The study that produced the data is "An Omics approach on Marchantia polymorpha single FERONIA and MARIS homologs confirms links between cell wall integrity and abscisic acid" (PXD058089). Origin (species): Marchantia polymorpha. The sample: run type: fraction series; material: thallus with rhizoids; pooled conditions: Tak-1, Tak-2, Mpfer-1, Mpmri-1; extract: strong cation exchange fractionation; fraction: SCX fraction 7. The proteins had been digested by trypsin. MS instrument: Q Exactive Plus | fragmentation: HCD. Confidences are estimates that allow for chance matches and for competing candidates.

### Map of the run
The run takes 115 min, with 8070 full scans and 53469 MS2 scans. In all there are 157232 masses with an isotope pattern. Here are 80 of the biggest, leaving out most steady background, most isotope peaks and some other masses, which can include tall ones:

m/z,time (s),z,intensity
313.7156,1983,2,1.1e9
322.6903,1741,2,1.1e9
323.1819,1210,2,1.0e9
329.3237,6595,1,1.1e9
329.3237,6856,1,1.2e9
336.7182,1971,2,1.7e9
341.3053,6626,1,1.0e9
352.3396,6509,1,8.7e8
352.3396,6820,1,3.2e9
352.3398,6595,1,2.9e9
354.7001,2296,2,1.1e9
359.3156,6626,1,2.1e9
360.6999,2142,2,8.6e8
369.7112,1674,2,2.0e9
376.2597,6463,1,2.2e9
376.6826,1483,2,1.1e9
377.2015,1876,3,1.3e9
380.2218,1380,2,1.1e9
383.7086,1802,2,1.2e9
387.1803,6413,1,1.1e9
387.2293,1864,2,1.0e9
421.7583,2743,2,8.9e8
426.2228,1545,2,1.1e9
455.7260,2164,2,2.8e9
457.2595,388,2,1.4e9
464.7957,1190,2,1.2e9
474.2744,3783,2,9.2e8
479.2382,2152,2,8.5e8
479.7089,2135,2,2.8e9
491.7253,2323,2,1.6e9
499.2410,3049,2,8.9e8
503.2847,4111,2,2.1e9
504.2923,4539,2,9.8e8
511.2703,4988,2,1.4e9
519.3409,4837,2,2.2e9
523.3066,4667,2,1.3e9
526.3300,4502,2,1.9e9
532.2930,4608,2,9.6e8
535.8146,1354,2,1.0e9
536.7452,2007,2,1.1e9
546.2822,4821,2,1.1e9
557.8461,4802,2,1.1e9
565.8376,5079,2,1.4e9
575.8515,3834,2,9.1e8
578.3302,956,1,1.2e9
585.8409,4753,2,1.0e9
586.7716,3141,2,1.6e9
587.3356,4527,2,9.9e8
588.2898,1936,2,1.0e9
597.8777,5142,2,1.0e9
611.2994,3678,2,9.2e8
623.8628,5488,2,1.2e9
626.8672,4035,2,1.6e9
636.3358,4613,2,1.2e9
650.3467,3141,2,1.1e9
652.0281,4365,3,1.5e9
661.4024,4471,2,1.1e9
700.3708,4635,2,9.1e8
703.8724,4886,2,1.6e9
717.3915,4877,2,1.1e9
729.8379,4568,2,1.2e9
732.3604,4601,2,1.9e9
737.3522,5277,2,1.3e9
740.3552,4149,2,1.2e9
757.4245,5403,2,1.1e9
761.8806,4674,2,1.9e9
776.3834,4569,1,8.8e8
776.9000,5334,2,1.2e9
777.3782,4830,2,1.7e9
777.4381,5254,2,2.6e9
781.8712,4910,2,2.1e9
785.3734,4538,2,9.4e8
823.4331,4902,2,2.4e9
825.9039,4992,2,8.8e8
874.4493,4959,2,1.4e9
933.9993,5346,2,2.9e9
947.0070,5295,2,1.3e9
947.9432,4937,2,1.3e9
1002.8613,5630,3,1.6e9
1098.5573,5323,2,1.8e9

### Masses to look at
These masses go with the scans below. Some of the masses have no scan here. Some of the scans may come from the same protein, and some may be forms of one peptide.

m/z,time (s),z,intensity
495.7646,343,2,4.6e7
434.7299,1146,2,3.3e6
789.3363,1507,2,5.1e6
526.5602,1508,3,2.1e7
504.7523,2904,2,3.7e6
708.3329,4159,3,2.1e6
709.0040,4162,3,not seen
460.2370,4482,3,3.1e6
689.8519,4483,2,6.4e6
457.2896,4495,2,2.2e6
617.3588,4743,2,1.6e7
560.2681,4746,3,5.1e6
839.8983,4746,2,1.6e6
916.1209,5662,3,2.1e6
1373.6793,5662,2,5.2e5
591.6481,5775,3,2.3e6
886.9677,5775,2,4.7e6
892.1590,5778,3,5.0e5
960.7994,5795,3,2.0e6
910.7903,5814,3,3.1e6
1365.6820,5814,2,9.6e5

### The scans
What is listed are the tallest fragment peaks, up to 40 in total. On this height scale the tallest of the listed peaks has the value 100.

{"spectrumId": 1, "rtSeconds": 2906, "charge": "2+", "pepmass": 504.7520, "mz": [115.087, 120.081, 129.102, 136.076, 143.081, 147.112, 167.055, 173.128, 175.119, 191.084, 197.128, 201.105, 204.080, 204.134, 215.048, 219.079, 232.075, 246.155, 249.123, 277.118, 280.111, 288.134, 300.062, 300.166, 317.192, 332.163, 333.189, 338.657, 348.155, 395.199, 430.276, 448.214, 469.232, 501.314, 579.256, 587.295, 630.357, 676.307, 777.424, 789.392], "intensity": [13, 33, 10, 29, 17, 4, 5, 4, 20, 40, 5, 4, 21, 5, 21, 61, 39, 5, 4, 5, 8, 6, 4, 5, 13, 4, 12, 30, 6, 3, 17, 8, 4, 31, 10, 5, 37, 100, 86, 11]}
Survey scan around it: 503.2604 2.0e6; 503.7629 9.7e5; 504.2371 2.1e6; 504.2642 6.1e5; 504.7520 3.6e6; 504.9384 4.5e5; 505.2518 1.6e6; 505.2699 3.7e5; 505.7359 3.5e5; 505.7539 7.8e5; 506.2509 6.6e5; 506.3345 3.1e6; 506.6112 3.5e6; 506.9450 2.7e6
Leading candidate: AC(+57.02)FEAIAAR
Confidence: 0.99
Peak labels:
int AA-CO: 115.09
imm(F): 120.08
int AA: 143.08
y1: 175.12
a2: 204.08
b2: 232.08
y2: 246.16
int FE-CO: 249.12
int FE: 277.12
y3-NH3: 300.17
y3: 317.19
int FEA: 348.16
y4: 430.28
y8 2+: 469.23
y5: 501.31
y6: 630.36
y7: 777.42

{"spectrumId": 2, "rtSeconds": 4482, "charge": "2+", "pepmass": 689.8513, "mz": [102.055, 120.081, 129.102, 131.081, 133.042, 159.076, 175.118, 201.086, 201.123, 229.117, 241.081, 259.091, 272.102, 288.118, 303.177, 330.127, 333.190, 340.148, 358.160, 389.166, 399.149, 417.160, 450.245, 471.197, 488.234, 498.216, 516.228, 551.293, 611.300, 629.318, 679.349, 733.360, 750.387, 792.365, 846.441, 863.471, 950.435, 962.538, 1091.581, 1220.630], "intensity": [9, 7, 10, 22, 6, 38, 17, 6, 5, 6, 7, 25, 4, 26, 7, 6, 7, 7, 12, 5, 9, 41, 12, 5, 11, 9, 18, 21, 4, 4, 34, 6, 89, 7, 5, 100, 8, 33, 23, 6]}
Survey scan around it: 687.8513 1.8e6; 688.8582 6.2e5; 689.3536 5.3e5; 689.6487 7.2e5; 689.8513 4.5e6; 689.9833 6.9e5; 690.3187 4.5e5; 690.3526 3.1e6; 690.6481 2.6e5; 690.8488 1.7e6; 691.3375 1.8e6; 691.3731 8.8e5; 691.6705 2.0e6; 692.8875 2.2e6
Leading candidate: SAEEVLAQTFQR
Confidence: 0.99
Peak labels:
imm(E): 102.06
imm(F): 120.08
a2: 131.08
b2: 159.08
y1: 175.12
int AE: 201.09
int EV-CO: 201.12
int EV: 229.12
int EE-H2O: 241.08
int EE: 259.09
b3: 288.12
y2: 303.18
int AEE: 330.13
int EEV-H2O: 340.15
int EEV: 358.16
a4: 389.17
b4-H2O: 399.15
b4: 417.16
y3: 450.25
a5: 488.23
b5-H2O: 498.22
b5: 516.23
y4: 551.29
b6-H2O: 611.30
b6: 629.32
y5: 679.35
y6-NH3: 733.36
y6: 750.39
y7-NH3: 846.44
y7: 863.47
y8: 962.54
y9: 1091.58
y10: 1220.63

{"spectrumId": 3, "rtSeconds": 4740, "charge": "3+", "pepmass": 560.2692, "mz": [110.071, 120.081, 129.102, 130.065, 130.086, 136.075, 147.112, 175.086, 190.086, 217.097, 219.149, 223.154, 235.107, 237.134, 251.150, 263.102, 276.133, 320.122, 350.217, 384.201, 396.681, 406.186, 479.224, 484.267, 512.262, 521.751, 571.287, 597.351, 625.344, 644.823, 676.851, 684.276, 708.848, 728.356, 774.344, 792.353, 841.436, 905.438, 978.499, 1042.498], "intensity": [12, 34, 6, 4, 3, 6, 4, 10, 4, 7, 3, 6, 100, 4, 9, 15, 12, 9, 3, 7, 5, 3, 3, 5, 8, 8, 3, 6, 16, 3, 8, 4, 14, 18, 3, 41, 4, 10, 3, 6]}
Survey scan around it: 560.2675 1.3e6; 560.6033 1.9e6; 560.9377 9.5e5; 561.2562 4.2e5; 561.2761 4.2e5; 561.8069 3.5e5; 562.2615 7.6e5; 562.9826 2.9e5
Leading candidate: DFGAFVHLPSEGM(+15.99)QK
Confidence: 0.99
Peak labels:
imm(H): 110.07
imm(F): 120.08
y1-H2O: 129.10
y1-NH3: 130.09
y1: 147.11
int HL-CO: 223.15
a2: 235.11
int VH: 237.13
int HL: 251.15
b2: 263.10
int FGA: 276.13
b3: 320.12
int VHL: 350.22
int FVH: 384.20
y7 2+: 396.68
y4: 479.22
y9 2+: 521.75
y10 2+: 571.29
y11 2+: 644.82
y13-CH4SO 2+: 676.85
y13 2+: 708.85
y7-CH4SO: 728.36
y7: 792.35
y8-CH4SO: 841.44
y8: 905.44
y9-CH4SO: 978.50
y9: 1042.50

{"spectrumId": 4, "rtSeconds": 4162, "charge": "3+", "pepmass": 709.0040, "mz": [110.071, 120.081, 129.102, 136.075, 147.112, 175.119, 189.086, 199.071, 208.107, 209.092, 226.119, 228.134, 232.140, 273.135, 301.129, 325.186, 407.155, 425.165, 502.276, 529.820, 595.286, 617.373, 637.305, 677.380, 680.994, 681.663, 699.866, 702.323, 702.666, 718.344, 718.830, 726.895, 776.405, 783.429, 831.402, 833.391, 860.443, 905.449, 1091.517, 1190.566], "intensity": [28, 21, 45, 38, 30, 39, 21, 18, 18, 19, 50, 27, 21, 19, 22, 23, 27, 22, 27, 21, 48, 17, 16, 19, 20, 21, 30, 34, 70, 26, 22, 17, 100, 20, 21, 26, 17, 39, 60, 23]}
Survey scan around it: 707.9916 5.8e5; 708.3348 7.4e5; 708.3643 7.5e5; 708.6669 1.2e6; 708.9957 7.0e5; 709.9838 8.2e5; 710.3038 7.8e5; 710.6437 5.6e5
Leading candidate: QPDTFVYHQM(+15.99)EDGLLASR selected as M+2
Confidence: 0.30
Other candidates: other - 0.70
Peak labels:
imm(H): 110.07
imm(F): 120.08
imm(Y): 136.08
y1: 175.12
b2-H2O: 208.11
b2-NH3: 209.09
b2: 226.12
b4-NH3: 425.17
precursor-H2O 3+: 702.32
precursor-NH3 3+: 702.67
y12 2+: 718.34
b7-H2O: 833.39
y8: 860.44

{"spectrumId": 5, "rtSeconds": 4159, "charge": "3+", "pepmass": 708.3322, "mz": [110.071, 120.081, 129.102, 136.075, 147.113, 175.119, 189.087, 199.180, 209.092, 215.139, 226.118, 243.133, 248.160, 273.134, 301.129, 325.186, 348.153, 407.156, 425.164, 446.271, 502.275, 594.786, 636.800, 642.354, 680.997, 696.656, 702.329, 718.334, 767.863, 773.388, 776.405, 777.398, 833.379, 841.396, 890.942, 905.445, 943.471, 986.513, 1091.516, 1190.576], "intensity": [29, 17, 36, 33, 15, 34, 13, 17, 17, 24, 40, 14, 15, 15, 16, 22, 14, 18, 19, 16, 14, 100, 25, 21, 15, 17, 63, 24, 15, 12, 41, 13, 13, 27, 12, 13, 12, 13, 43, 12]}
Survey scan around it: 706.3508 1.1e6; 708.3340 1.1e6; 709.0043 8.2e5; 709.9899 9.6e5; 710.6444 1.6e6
Leading candidate: QPDTFVYHQM(+15.99)EDGLLASR
Confidence: 0.90
Peak labels:
imm(H): 110.07
imm(F): 120.08
imm(Y): 136.08
y1: 175.12
b2-NH3: 209.09
b2: 226.12
int YH-CO: 273.13
int YH: 301.13
b4-NH3: 425.16
y4: 446.27
y11 2+: 636.80
precursor-H2O 3+: 702.33
y12 2+: 718.33
y13 2+: 767.86
b7-H2O: 833.38
y14 2+: 841.40

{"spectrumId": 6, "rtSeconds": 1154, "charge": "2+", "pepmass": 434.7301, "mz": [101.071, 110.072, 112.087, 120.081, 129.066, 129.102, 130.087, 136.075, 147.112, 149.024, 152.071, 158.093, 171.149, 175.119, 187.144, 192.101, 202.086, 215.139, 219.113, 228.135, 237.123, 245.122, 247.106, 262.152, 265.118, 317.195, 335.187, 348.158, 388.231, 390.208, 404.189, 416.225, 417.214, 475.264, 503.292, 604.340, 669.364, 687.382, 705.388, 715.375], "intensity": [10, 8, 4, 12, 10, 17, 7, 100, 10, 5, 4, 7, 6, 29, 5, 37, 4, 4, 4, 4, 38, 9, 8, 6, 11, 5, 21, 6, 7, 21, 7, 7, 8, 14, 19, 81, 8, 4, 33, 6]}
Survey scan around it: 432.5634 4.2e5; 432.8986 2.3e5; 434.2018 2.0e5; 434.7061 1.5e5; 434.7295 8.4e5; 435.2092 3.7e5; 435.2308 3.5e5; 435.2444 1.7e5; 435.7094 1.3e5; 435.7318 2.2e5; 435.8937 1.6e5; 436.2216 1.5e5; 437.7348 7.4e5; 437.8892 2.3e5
Leading candidate: YTTLQSR
Confidence: 0.99
Peak labels:
imm(Q): 101.07
imm(R-NH3): 112.09
imm(Y): 136.08
y1-NH3: 158.09
y1: 175.12
int TL-CO: 187.14
int TL: 215.14
a2: 237.12
y2-NH3: 245.12
b2-H2O: 247.11
y2: 262.15
b2: 265.12
b3-H2O: 348.16
y3: 390.21
y4: 503.29
y5: 604.34
y6-H2O: 687.38
y6: 705.39

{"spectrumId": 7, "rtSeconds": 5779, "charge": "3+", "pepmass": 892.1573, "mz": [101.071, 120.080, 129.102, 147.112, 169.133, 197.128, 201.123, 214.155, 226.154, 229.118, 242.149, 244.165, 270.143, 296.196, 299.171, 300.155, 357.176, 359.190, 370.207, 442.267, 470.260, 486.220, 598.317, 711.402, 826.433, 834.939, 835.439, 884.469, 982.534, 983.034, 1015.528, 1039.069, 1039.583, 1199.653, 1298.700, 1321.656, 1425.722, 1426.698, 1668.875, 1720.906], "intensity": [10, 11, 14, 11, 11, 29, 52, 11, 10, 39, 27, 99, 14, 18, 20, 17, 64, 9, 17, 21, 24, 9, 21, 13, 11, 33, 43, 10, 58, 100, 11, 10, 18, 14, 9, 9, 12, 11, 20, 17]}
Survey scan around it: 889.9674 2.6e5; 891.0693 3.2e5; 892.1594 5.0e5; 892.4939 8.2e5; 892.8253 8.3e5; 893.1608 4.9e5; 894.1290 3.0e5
Leading candidate: DIAGLQIPVVPLHTTIAYWQVDPK
Confidence: 0.99
Peak labels:
imm(Q): 101.07
y1-H2O: 129.10
y1: 147.11
int PV-CO: 169.13
int PV: 197.13
a2: 201.12
int LQ-CO: 214.16
y2-H2O: 226.15
b2: 229.12
int LQ: 242.15
y2: 244.17
int PVV: 296.20
int GLQ: 299.17
b3: 300.16
b4: 357.18
y3: 359.19
int AGLQ: 370.21
a5: 442.27
b5: 470.26
b6: 598.32
b7: 711.40
y14 2+: 834.94
y14 2+ isotope: 835.44
y15 2+: 884.47
y17 2+: 982.53
y17 2+ isotope: 983.03
y18 2+: 1039.07
y14: 1668.88

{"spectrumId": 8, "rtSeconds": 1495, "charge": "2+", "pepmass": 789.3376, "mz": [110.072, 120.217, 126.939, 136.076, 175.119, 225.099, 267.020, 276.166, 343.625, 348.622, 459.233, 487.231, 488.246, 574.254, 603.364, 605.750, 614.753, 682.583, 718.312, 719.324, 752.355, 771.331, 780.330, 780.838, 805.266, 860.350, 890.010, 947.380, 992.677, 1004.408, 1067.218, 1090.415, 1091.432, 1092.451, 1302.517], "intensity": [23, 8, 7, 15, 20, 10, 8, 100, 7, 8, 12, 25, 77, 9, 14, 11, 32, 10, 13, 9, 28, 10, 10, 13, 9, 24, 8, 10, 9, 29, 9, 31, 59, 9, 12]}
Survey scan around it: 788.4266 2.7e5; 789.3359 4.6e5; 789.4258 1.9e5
Leading candidate: VSYHSGSPC(+57.02)DPDTR
Confidence: 0.99
Peak labels:
imm(H): 110.07
imm(Y): 136.08
y1: 175.12
int HS: 225.10
y2: 276.17
a4: 459.23
b4: 487.23
y4: 488.25
b5: 574.25
y11-H2O 2+: 605.75
y11 2+: 614.75
b7: 718.31
precursor-H2O 2+: 780.33
precursor-NH3 2+: 780.84
y7: 860.35
y8: 947.38
y9: 1004.41
b10: 1090.42
y10: 1091.43
b12: 1302.52

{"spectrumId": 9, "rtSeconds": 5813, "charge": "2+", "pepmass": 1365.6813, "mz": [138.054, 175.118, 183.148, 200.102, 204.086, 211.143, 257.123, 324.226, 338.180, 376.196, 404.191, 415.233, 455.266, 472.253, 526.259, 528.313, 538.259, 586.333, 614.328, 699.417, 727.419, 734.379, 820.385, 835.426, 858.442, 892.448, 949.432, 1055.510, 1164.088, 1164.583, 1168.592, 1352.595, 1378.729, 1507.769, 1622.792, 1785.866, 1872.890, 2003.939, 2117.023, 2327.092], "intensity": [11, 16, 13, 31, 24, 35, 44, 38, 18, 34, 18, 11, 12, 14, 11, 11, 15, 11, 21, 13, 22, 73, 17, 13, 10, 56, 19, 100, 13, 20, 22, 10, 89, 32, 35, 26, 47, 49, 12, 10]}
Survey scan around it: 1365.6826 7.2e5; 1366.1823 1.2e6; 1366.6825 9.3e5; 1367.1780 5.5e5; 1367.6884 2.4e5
Leading candidate: AQGFPLIMSYDEPLIYGTPVAEYR
Confidence: 0.99
Peak labels:
y1: 175.12
int PL-CO: 183.15
b2: 200.10
int PL: 211.14
b3: 257.12
int PLI: 324.23
y2: 338.18
a4: 376.20
b4: 404.19
int GFPL: 415.23
int PLIM: 455.27
y4: 538.26
a6: 586.33
b6: 614.33
y6: 734.38
y7: 835.43
b8: 858.44
y8: 892.45
y9: 1055.51
y20 2+: 1164.09
y20 2+ isotope: 1164.58
y10: 1168.59
y12: 1378.73
y13: 1507.77
y14: 1622.79
y15: 1785.87
y16: 1872.89
y17: 2003.94
y18: 2117.02

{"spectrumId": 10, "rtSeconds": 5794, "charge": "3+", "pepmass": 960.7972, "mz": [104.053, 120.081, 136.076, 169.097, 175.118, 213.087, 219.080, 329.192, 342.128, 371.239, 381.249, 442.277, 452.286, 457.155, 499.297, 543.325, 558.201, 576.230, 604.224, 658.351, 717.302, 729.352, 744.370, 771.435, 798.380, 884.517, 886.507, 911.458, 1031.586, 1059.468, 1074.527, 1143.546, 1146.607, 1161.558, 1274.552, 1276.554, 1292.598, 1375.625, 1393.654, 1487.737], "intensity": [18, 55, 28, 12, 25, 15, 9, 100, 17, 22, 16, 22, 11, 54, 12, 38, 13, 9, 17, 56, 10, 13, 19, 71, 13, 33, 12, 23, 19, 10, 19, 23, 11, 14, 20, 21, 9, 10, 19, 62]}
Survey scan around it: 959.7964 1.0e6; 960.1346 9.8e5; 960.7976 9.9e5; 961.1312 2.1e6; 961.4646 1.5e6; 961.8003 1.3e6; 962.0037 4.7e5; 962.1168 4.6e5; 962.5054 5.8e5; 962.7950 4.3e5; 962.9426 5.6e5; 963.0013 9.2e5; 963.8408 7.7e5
Leading candidate: APVLAEGC(+57.02)LYSMTPDEDFIIDTLPGR
Confidence: 0.99
Peak labels:
imm(M): 104.05
imm(F): 120.08
imm(Y): 136.08
b2: 169.10
y1: 175.12
int PD: 213.09
int SM: 219.08
y3: 329.19
int PDE: 342.13
b4: 381.25
y4: 442.28
b5: 452.29
int PDED: 457.16
y5: 543.33
int PDEDF: 604.22
y6: 658.35
int PDEDFI: 717.30
y13 2+: 744.37
y7: 771.44
b8: 798.38
y8: 884.52
b9: 911.46
y9: 1031.59
b10: 1074.53
b11-H2O: 1143.55
y10: 1146.61
b11: 1161.56
b12: 1292.60
b13-H2O: 1375.63
b13: 1393.65
y13: 1487.74

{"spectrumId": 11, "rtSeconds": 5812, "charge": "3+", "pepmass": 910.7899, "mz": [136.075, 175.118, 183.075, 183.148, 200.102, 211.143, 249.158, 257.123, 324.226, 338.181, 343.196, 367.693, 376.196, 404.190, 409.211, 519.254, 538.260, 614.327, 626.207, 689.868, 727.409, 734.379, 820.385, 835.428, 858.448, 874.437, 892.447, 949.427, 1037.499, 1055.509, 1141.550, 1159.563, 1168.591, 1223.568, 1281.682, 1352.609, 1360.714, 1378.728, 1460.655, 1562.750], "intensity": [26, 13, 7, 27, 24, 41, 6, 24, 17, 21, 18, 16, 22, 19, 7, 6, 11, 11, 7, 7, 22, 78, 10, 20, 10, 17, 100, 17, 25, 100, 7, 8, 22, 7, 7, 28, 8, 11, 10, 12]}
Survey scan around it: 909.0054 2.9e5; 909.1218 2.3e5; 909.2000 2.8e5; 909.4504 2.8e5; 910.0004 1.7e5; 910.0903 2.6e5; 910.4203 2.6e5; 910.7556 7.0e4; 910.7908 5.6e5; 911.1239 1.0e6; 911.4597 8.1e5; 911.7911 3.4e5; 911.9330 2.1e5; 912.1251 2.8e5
The same neutral mass as scan 9, at another charge and at about the same time. The peaks in common include that scan's y2, y4, y6, y7, y8, y9, y10 and y12.
Leading candidate: AQGFPLIMSYDEPLIYGTPVAEYR
Confidence: 0.99
Peak labels:
imm(Y): 136.08
y1: 175.12
b2-NH3: 183.08
int PL-CO: 183.15
b2: 200.10
int PL: 211.14
b3: 257.12
int PLI: 324.23
y2: 338.18
y6 2+: 367.69
a4: 376.20
b4: 404.19
y7-H2O 2+: 409.21
y9-H2O 2+: 519.25
y4: 538.26
b6: 614.33
y12 2+: 689.87
b7: 727.41
y6: 734.38
y7: 835.43
b8: 858.45
y8-H2O: 874.44
y8: 892.45
y9-H2O: 1037.50
y9: 1055.51
y10: 1168.59
b11: 1223.57
y11: 1281.68
b12: 1352.61
y12-H2O: 1360.71
y12: 1378.73
b14: 1562.75

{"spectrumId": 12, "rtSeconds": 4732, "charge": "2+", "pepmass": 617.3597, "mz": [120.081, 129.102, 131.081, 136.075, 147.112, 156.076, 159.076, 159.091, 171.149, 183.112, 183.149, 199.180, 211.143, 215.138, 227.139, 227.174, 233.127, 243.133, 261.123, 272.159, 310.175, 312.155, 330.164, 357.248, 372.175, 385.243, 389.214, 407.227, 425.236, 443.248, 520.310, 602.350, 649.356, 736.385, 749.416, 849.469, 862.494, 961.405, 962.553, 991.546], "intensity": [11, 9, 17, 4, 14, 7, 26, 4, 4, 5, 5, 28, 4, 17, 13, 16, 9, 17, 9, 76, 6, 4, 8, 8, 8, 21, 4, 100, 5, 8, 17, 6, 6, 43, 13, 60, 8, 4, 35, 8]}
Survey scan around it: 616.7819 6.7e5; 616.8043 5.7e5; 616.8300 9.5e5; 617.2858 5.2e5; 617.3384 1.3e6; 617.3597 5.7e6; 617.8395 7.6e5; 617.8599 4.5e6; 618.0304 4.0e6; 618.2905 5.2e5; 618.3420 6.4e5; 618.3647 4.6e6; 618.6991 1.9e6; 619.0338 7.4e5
Leading candidate: SAIIISEIPYK
Confidence: 0.99
Peak labels:
y1-H2O: 129.10
a2: 131.08
imm(Y): 136.08
y1: 147.11
b2: 159.08
int IP-CO: 183.15
int II-CO: 199.18
int IP: 211.14
int EI-CO: 215.14
int II: 227.17
int PY-CO: 233.13
int EI: 243.13
int PY: 261.12
b3: 272.16
y2: 310.18
int ISE-H2O: 312.16
int ISE: 330.16
a4: 357.25
b4: 385.24
y3-H2O: 389.21
y3: 407.23
y7 2+: 425.24
int IISE: 443.25
y4: 520.31
y5: 649.36
y6: 736.39
y7: 849.47
y8: 962.55

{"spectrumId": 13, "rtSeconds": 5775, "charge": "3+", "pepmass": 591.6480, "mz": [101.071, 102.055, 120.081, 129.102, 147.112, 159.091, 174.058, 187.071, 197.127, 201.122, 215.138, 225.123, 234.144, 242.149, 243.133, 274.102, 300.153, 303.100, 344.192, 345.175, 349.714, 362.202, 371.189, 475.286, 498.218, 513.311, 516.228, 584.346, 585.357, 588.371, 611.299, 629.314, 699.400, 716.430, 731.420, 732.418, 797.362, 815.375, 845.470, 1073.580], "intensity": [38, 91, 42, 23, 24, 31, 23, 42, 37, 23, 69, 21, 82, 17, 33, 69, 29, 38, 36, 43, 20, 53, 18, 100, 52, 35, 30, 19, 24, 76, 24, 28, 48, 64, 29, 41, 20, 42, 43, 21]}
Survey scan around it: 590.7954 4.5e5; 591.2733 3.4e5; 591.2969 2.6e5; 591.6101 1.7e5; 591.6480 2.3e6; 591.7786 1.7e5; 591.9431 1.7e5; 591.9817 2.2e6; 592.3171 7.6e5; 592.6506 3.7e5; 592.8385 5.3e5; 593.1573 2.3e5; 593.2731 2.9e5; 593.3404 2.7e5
Leading candidate: ELSGEIADLEQLLQSK
Confidence: 0.99
Peak labels:
imm(Q): 101.07
a1: 102.06
y1-H2O: 129.10
y1: 147.11
int GE: 187.07
int LS: 201.12
a2: 215.14
b2-H2O: 225.12
y2: 234.14
int QL: 242.15
b2: 243.13
int SGE: 274.10
int GEI: 300.15
y3-H2O: 344.19
y3-NH3: 345.18
y6-H2O 2+: 349.71
y3: 362.20
int LEQ: 371.19
y4: 475.29
b5-H2O: 498.22
b5: 516.23
y5: 588.37
b6-H2O: 611.30
b6: 629.31
y6-NH3: 699.40
y6: 716.43
b8-H2O: 797.36
b8: 815.38
y7: 845.47
y9: 1073.58

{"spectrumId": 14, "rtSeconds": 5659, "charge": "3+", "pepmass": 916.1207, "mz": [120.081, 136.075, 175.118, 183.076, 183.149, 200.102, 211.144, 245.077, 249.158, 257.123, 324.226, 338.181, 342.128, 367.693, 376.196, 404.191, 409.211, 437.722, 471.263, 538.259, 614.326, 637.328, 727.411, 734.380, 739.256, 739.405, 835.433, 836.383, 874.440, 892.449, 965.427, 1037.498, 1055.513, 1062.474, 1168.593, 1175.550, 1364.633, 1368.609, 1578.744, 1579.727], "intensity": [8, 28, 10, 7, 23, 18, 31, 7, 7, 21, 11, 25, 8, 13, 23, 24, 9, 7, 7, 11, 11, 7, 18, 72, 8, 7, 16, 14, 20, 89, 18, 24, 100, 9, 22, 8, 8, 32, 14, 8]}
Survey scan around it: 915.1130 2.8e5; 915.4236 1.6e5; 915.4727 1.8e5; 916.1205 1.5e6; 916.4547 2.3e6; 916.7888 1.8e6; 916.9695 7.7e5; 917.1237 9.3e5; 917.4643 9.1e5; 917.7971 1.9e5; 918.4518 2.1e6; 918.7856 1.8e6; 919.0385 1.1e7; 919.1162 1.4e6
Relative to scan 9, this peptide measures about 15.99 Da heavier. The peaks in common include that scan's y1, y2, y4, y6, y7, y8, y9 and y10. Shifted by that mass: scan 9's b8 to 874.44.
Leading candidate: AQGFPLIM(+15.99)SYDEPLIYGTPVAEYR
Confidence: 0.99
Peak labels:
imm(F): 120.08
imm(Y): 136.08
y1: 175.12
b2-NH3: 183.08
int PL-CO: 183.15
b2: 200.10
int PL: 211.14
int DE: 245.08
b3: 257.12
int PLI: 324.23
y2: 338.18
int DEP: 342.13
y6 2+: 367.69
a4: 376.20
b4: 404.19
y7-H2O 2+: 409.21
y8-H2O 2+: 437.72
int PLIM(+15.99): 471.26
y4: 538.26
b6: 614.33
y5: 637.33
b7: 727.41
y6: 734.38
y7: 835.43
b8: 874.44
y8: 892.45
y9-H2O: 1037.50
y9: 1055.51
y10: 1168.59
b12: 1368.61
b14: 1578.74

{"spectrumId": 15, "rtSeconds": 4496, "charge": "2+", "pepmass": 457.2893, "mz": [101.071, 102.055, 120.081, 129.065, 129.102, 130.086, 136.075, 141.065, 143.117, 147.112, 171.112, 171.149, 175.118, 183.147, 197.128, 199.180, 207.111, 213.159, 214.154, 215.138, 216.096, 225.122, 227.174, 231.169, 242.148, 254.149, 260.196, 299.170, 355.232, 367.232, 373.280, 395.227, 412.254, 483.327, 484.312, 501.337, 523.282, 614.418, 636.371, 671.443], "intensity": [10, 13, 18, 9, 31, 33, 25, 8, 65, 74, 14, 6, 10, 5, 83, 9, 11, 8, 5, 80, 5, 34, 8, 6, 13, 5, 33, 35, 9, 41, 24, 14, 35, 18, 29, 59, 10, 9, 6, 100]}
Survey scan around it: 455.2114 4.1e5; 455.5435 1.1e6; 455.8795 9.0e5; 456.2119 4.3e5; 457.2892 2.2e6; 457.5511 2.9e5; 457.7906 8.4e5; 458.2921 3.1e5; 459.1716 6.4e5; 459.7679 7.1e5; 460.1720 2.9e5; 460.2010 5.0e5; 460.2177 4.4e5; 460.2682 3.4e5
Leading candidate: ELGIQLIK
Confidence: 0.98
Peak labels:
imm(Q): 101.07
a1: 102.06
y1-H2O: 129.10
y1-NH3: 130.09
int LG-CO: 143.12
y1: 147.11
int LG: 171.11
int LI-CO: 199.18
int IQ-CO: 214.15
a2: 215.14
b2-H2O: 225.12
int LI: 227.17
int IQ: 242.15
y2: 260.20
int GIQ: 299.17
int IQL: 355.23
y3: 373.28
b4-H2O: 395.23
int LGIQ: 412.25
y4-H2O: 483.33
y4-NH3: 484.31
y4: 501.34
b5-H2O: 523.28
y5: 614.42
b6-H2O: 636.37
y6: 671.44

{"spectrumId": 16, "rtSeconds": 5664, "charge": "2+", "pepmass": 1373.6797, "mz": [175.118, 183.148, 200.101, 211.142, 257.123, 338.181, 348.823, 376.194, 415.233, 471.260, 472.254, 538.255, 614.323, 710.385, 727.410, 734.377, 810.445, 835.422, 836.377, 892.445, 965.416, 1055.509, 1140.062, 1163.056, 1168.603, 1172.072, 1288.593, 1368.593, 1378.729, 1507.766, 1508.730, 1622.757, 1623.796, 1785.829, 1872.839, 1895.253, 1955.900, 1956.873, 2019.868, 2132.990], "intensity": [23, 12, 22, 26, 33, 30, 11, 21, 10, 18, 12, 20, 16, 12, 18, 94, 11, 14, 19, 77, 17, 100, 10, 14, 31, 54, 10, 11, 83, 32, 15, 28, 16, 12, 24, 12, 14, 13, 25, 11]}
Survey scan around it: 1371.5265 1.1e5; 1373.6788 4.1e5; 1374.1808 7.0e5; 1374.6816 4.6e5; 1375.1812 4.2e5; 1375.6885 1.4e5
The same neutral mass as scan 14, in a different charge state and at about the same time. Recurring here: scan 14's y1, y2, y4, y6, y7, y8, y9 and y10.
Leading candidate: AQGFPLIM(+15.99)SYDEPLIYGTPVAEYR
Confidence: 0.99
Peak labels:
y1: 175.12
int PL-CO: 183.15
b2: 200.10
int PL: 211.14
b3: 257.12
y2: 338.18
int GFPL: 415.23
int PLIM(+15.99): 471.26
y4: 538.26
b6: 614.32
b7-NH3: 710.39
b7: 727.41
y6: 734.38
b8-CH4SO: 810.45
y7: 835.42
y8: 892.45
y9: 1055.51
y20-H2O 2+: 1163.06
y10: 1168.60
y20 2+: 1172.07
b12: 1368.59
y12: 1378.73
y13: 1507.77
y18: 2132.99

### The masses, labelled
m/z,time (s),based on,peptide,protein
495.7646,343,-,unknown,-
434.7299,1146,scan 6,YTTLQSR,"DNA gyrase subunit A, chloroplastic/mitochondrial (A0A176WHT3)"
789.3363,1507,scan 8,VSYHSGSPC(+57.02)DPDTR,FAD dependent oxidoreductase domain-containing protein (A0A176VVW4)
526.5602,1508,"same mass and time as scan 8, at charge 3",VSYHSGSPC(+57.02)DPDTR,FAD dependent oxidoreductase domain-containing protein (A0A176VVW4)
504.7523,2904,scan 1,AC(+57.02)FEAIAAR,FAD dependent oxidoreductase domain-containing protein (A0A176VVW4)
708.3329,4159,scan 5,QPDTFVYHQM(+15.99)EDGLLASR,FAD dependent oxidoreductase domain-containing protein (A0A176VVW4)
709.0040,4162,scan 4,QPDTFVYHQM(+15.99)EDGLLASR selected as M+2 (only a guess),"FAD dependent oxidoreductase domain-containing protein (A0A176VVW4), if the peptide is right"
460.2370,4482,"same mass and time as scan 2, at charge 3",SAEEVLAQTFQR,FAD dependent oxidoreductase domain-containing protein (A0A176VVW4)
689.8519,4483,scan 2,SAEEVLAQTFQR,FAD dependent oxidoreductase domain-containing protein (A0A176VVW4)
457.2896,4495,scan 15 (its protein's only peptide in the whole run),ELGIQLIK,TOG domain-containing protein (A0AAF6ASQ6) (rests on one peptide)
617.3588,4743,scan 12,SAIIISEIPYK,"DNA gyrase subunit A, chloroplastic/mitochondrial (A0A176WHT3)"
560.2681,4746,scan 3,DFGAFVHLPSEGM(+15.99)QK,FAD dependent oxidoreductase domain-containing protein (A0A176VVW4)
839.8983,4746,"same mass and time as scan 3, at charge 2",DFGAFVHLPSEGM(+15.99)QK,FAD dependent oxidoreductase domain-containing protein (A0A176VVW4)
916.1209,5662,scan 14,AQGFPLIM(+15.99)SYDEPLIYGTPVAEYR,FAD dependent oxidoreductase domain-containing protein (A0A176VVW4)
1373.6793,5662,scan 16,AQGFPLIM(+15.99)SYDEPLIYGTPVAEYR,FAD dependent oxidoreductase domain-containing protein (A0A176VVW4)
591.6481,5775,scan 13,ELSGEIADLEQLLQSK,"DNA gyrase subunit A, chloroplastic/mitochondrial (A0A176WHT3)"
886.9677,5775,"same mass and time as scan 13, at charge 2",ELSGEIADLEQLLQSK,"DNA gyrase subunit A, chloroplastic/mitochondrial (A0A176WHT3)"
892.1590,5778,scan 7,DIAGLQIPVVPLHTTIAYWQVDPK,FAD dependent oxidoreductase domain-containing protein (A0A176VVW4)
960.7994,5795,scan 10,APVLAEGC(+57.02)LYSMTPDEDFIIDTLPGR,FAD dependent oxidoreductase domain-containing protein (A0A176VVW4)
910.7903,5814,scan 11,AQGFPLIMSYDEPLIYGTPVAEYR,FAD dependent oxidoreductase domain-containing protein (A0A176VVW4)
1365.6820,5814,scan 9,AQGFPLIMSYDEPLIYGTPVAEYR,FAD dependent oxidoreductase domain-containing protein (A0A176VVW4)

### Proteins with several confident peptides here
- Scans 1, 2, 3, 5, 7, 8, 9, 10, 11, 14 and 16: 8 peptides of FAD dependent oxidoreductase domain-containing protein (AXG93_3545s1080, A0A176VVW4). These scans cover residues 4-15, 63-80, 139-147, 830-853, 861-884, 889-902, 931-956 and 1013-1027 of its 1030 residues. Scan 4 may belong here too.
- Scans 6, 12 and 13: 3 peptides of DNA gyrase subunit A, chloroplastic/mitochondrial (AXG93_3218s1270, A0A176WHT3). These scans cover residues 395-405, 461-467 and 584-599 of its 990 residues.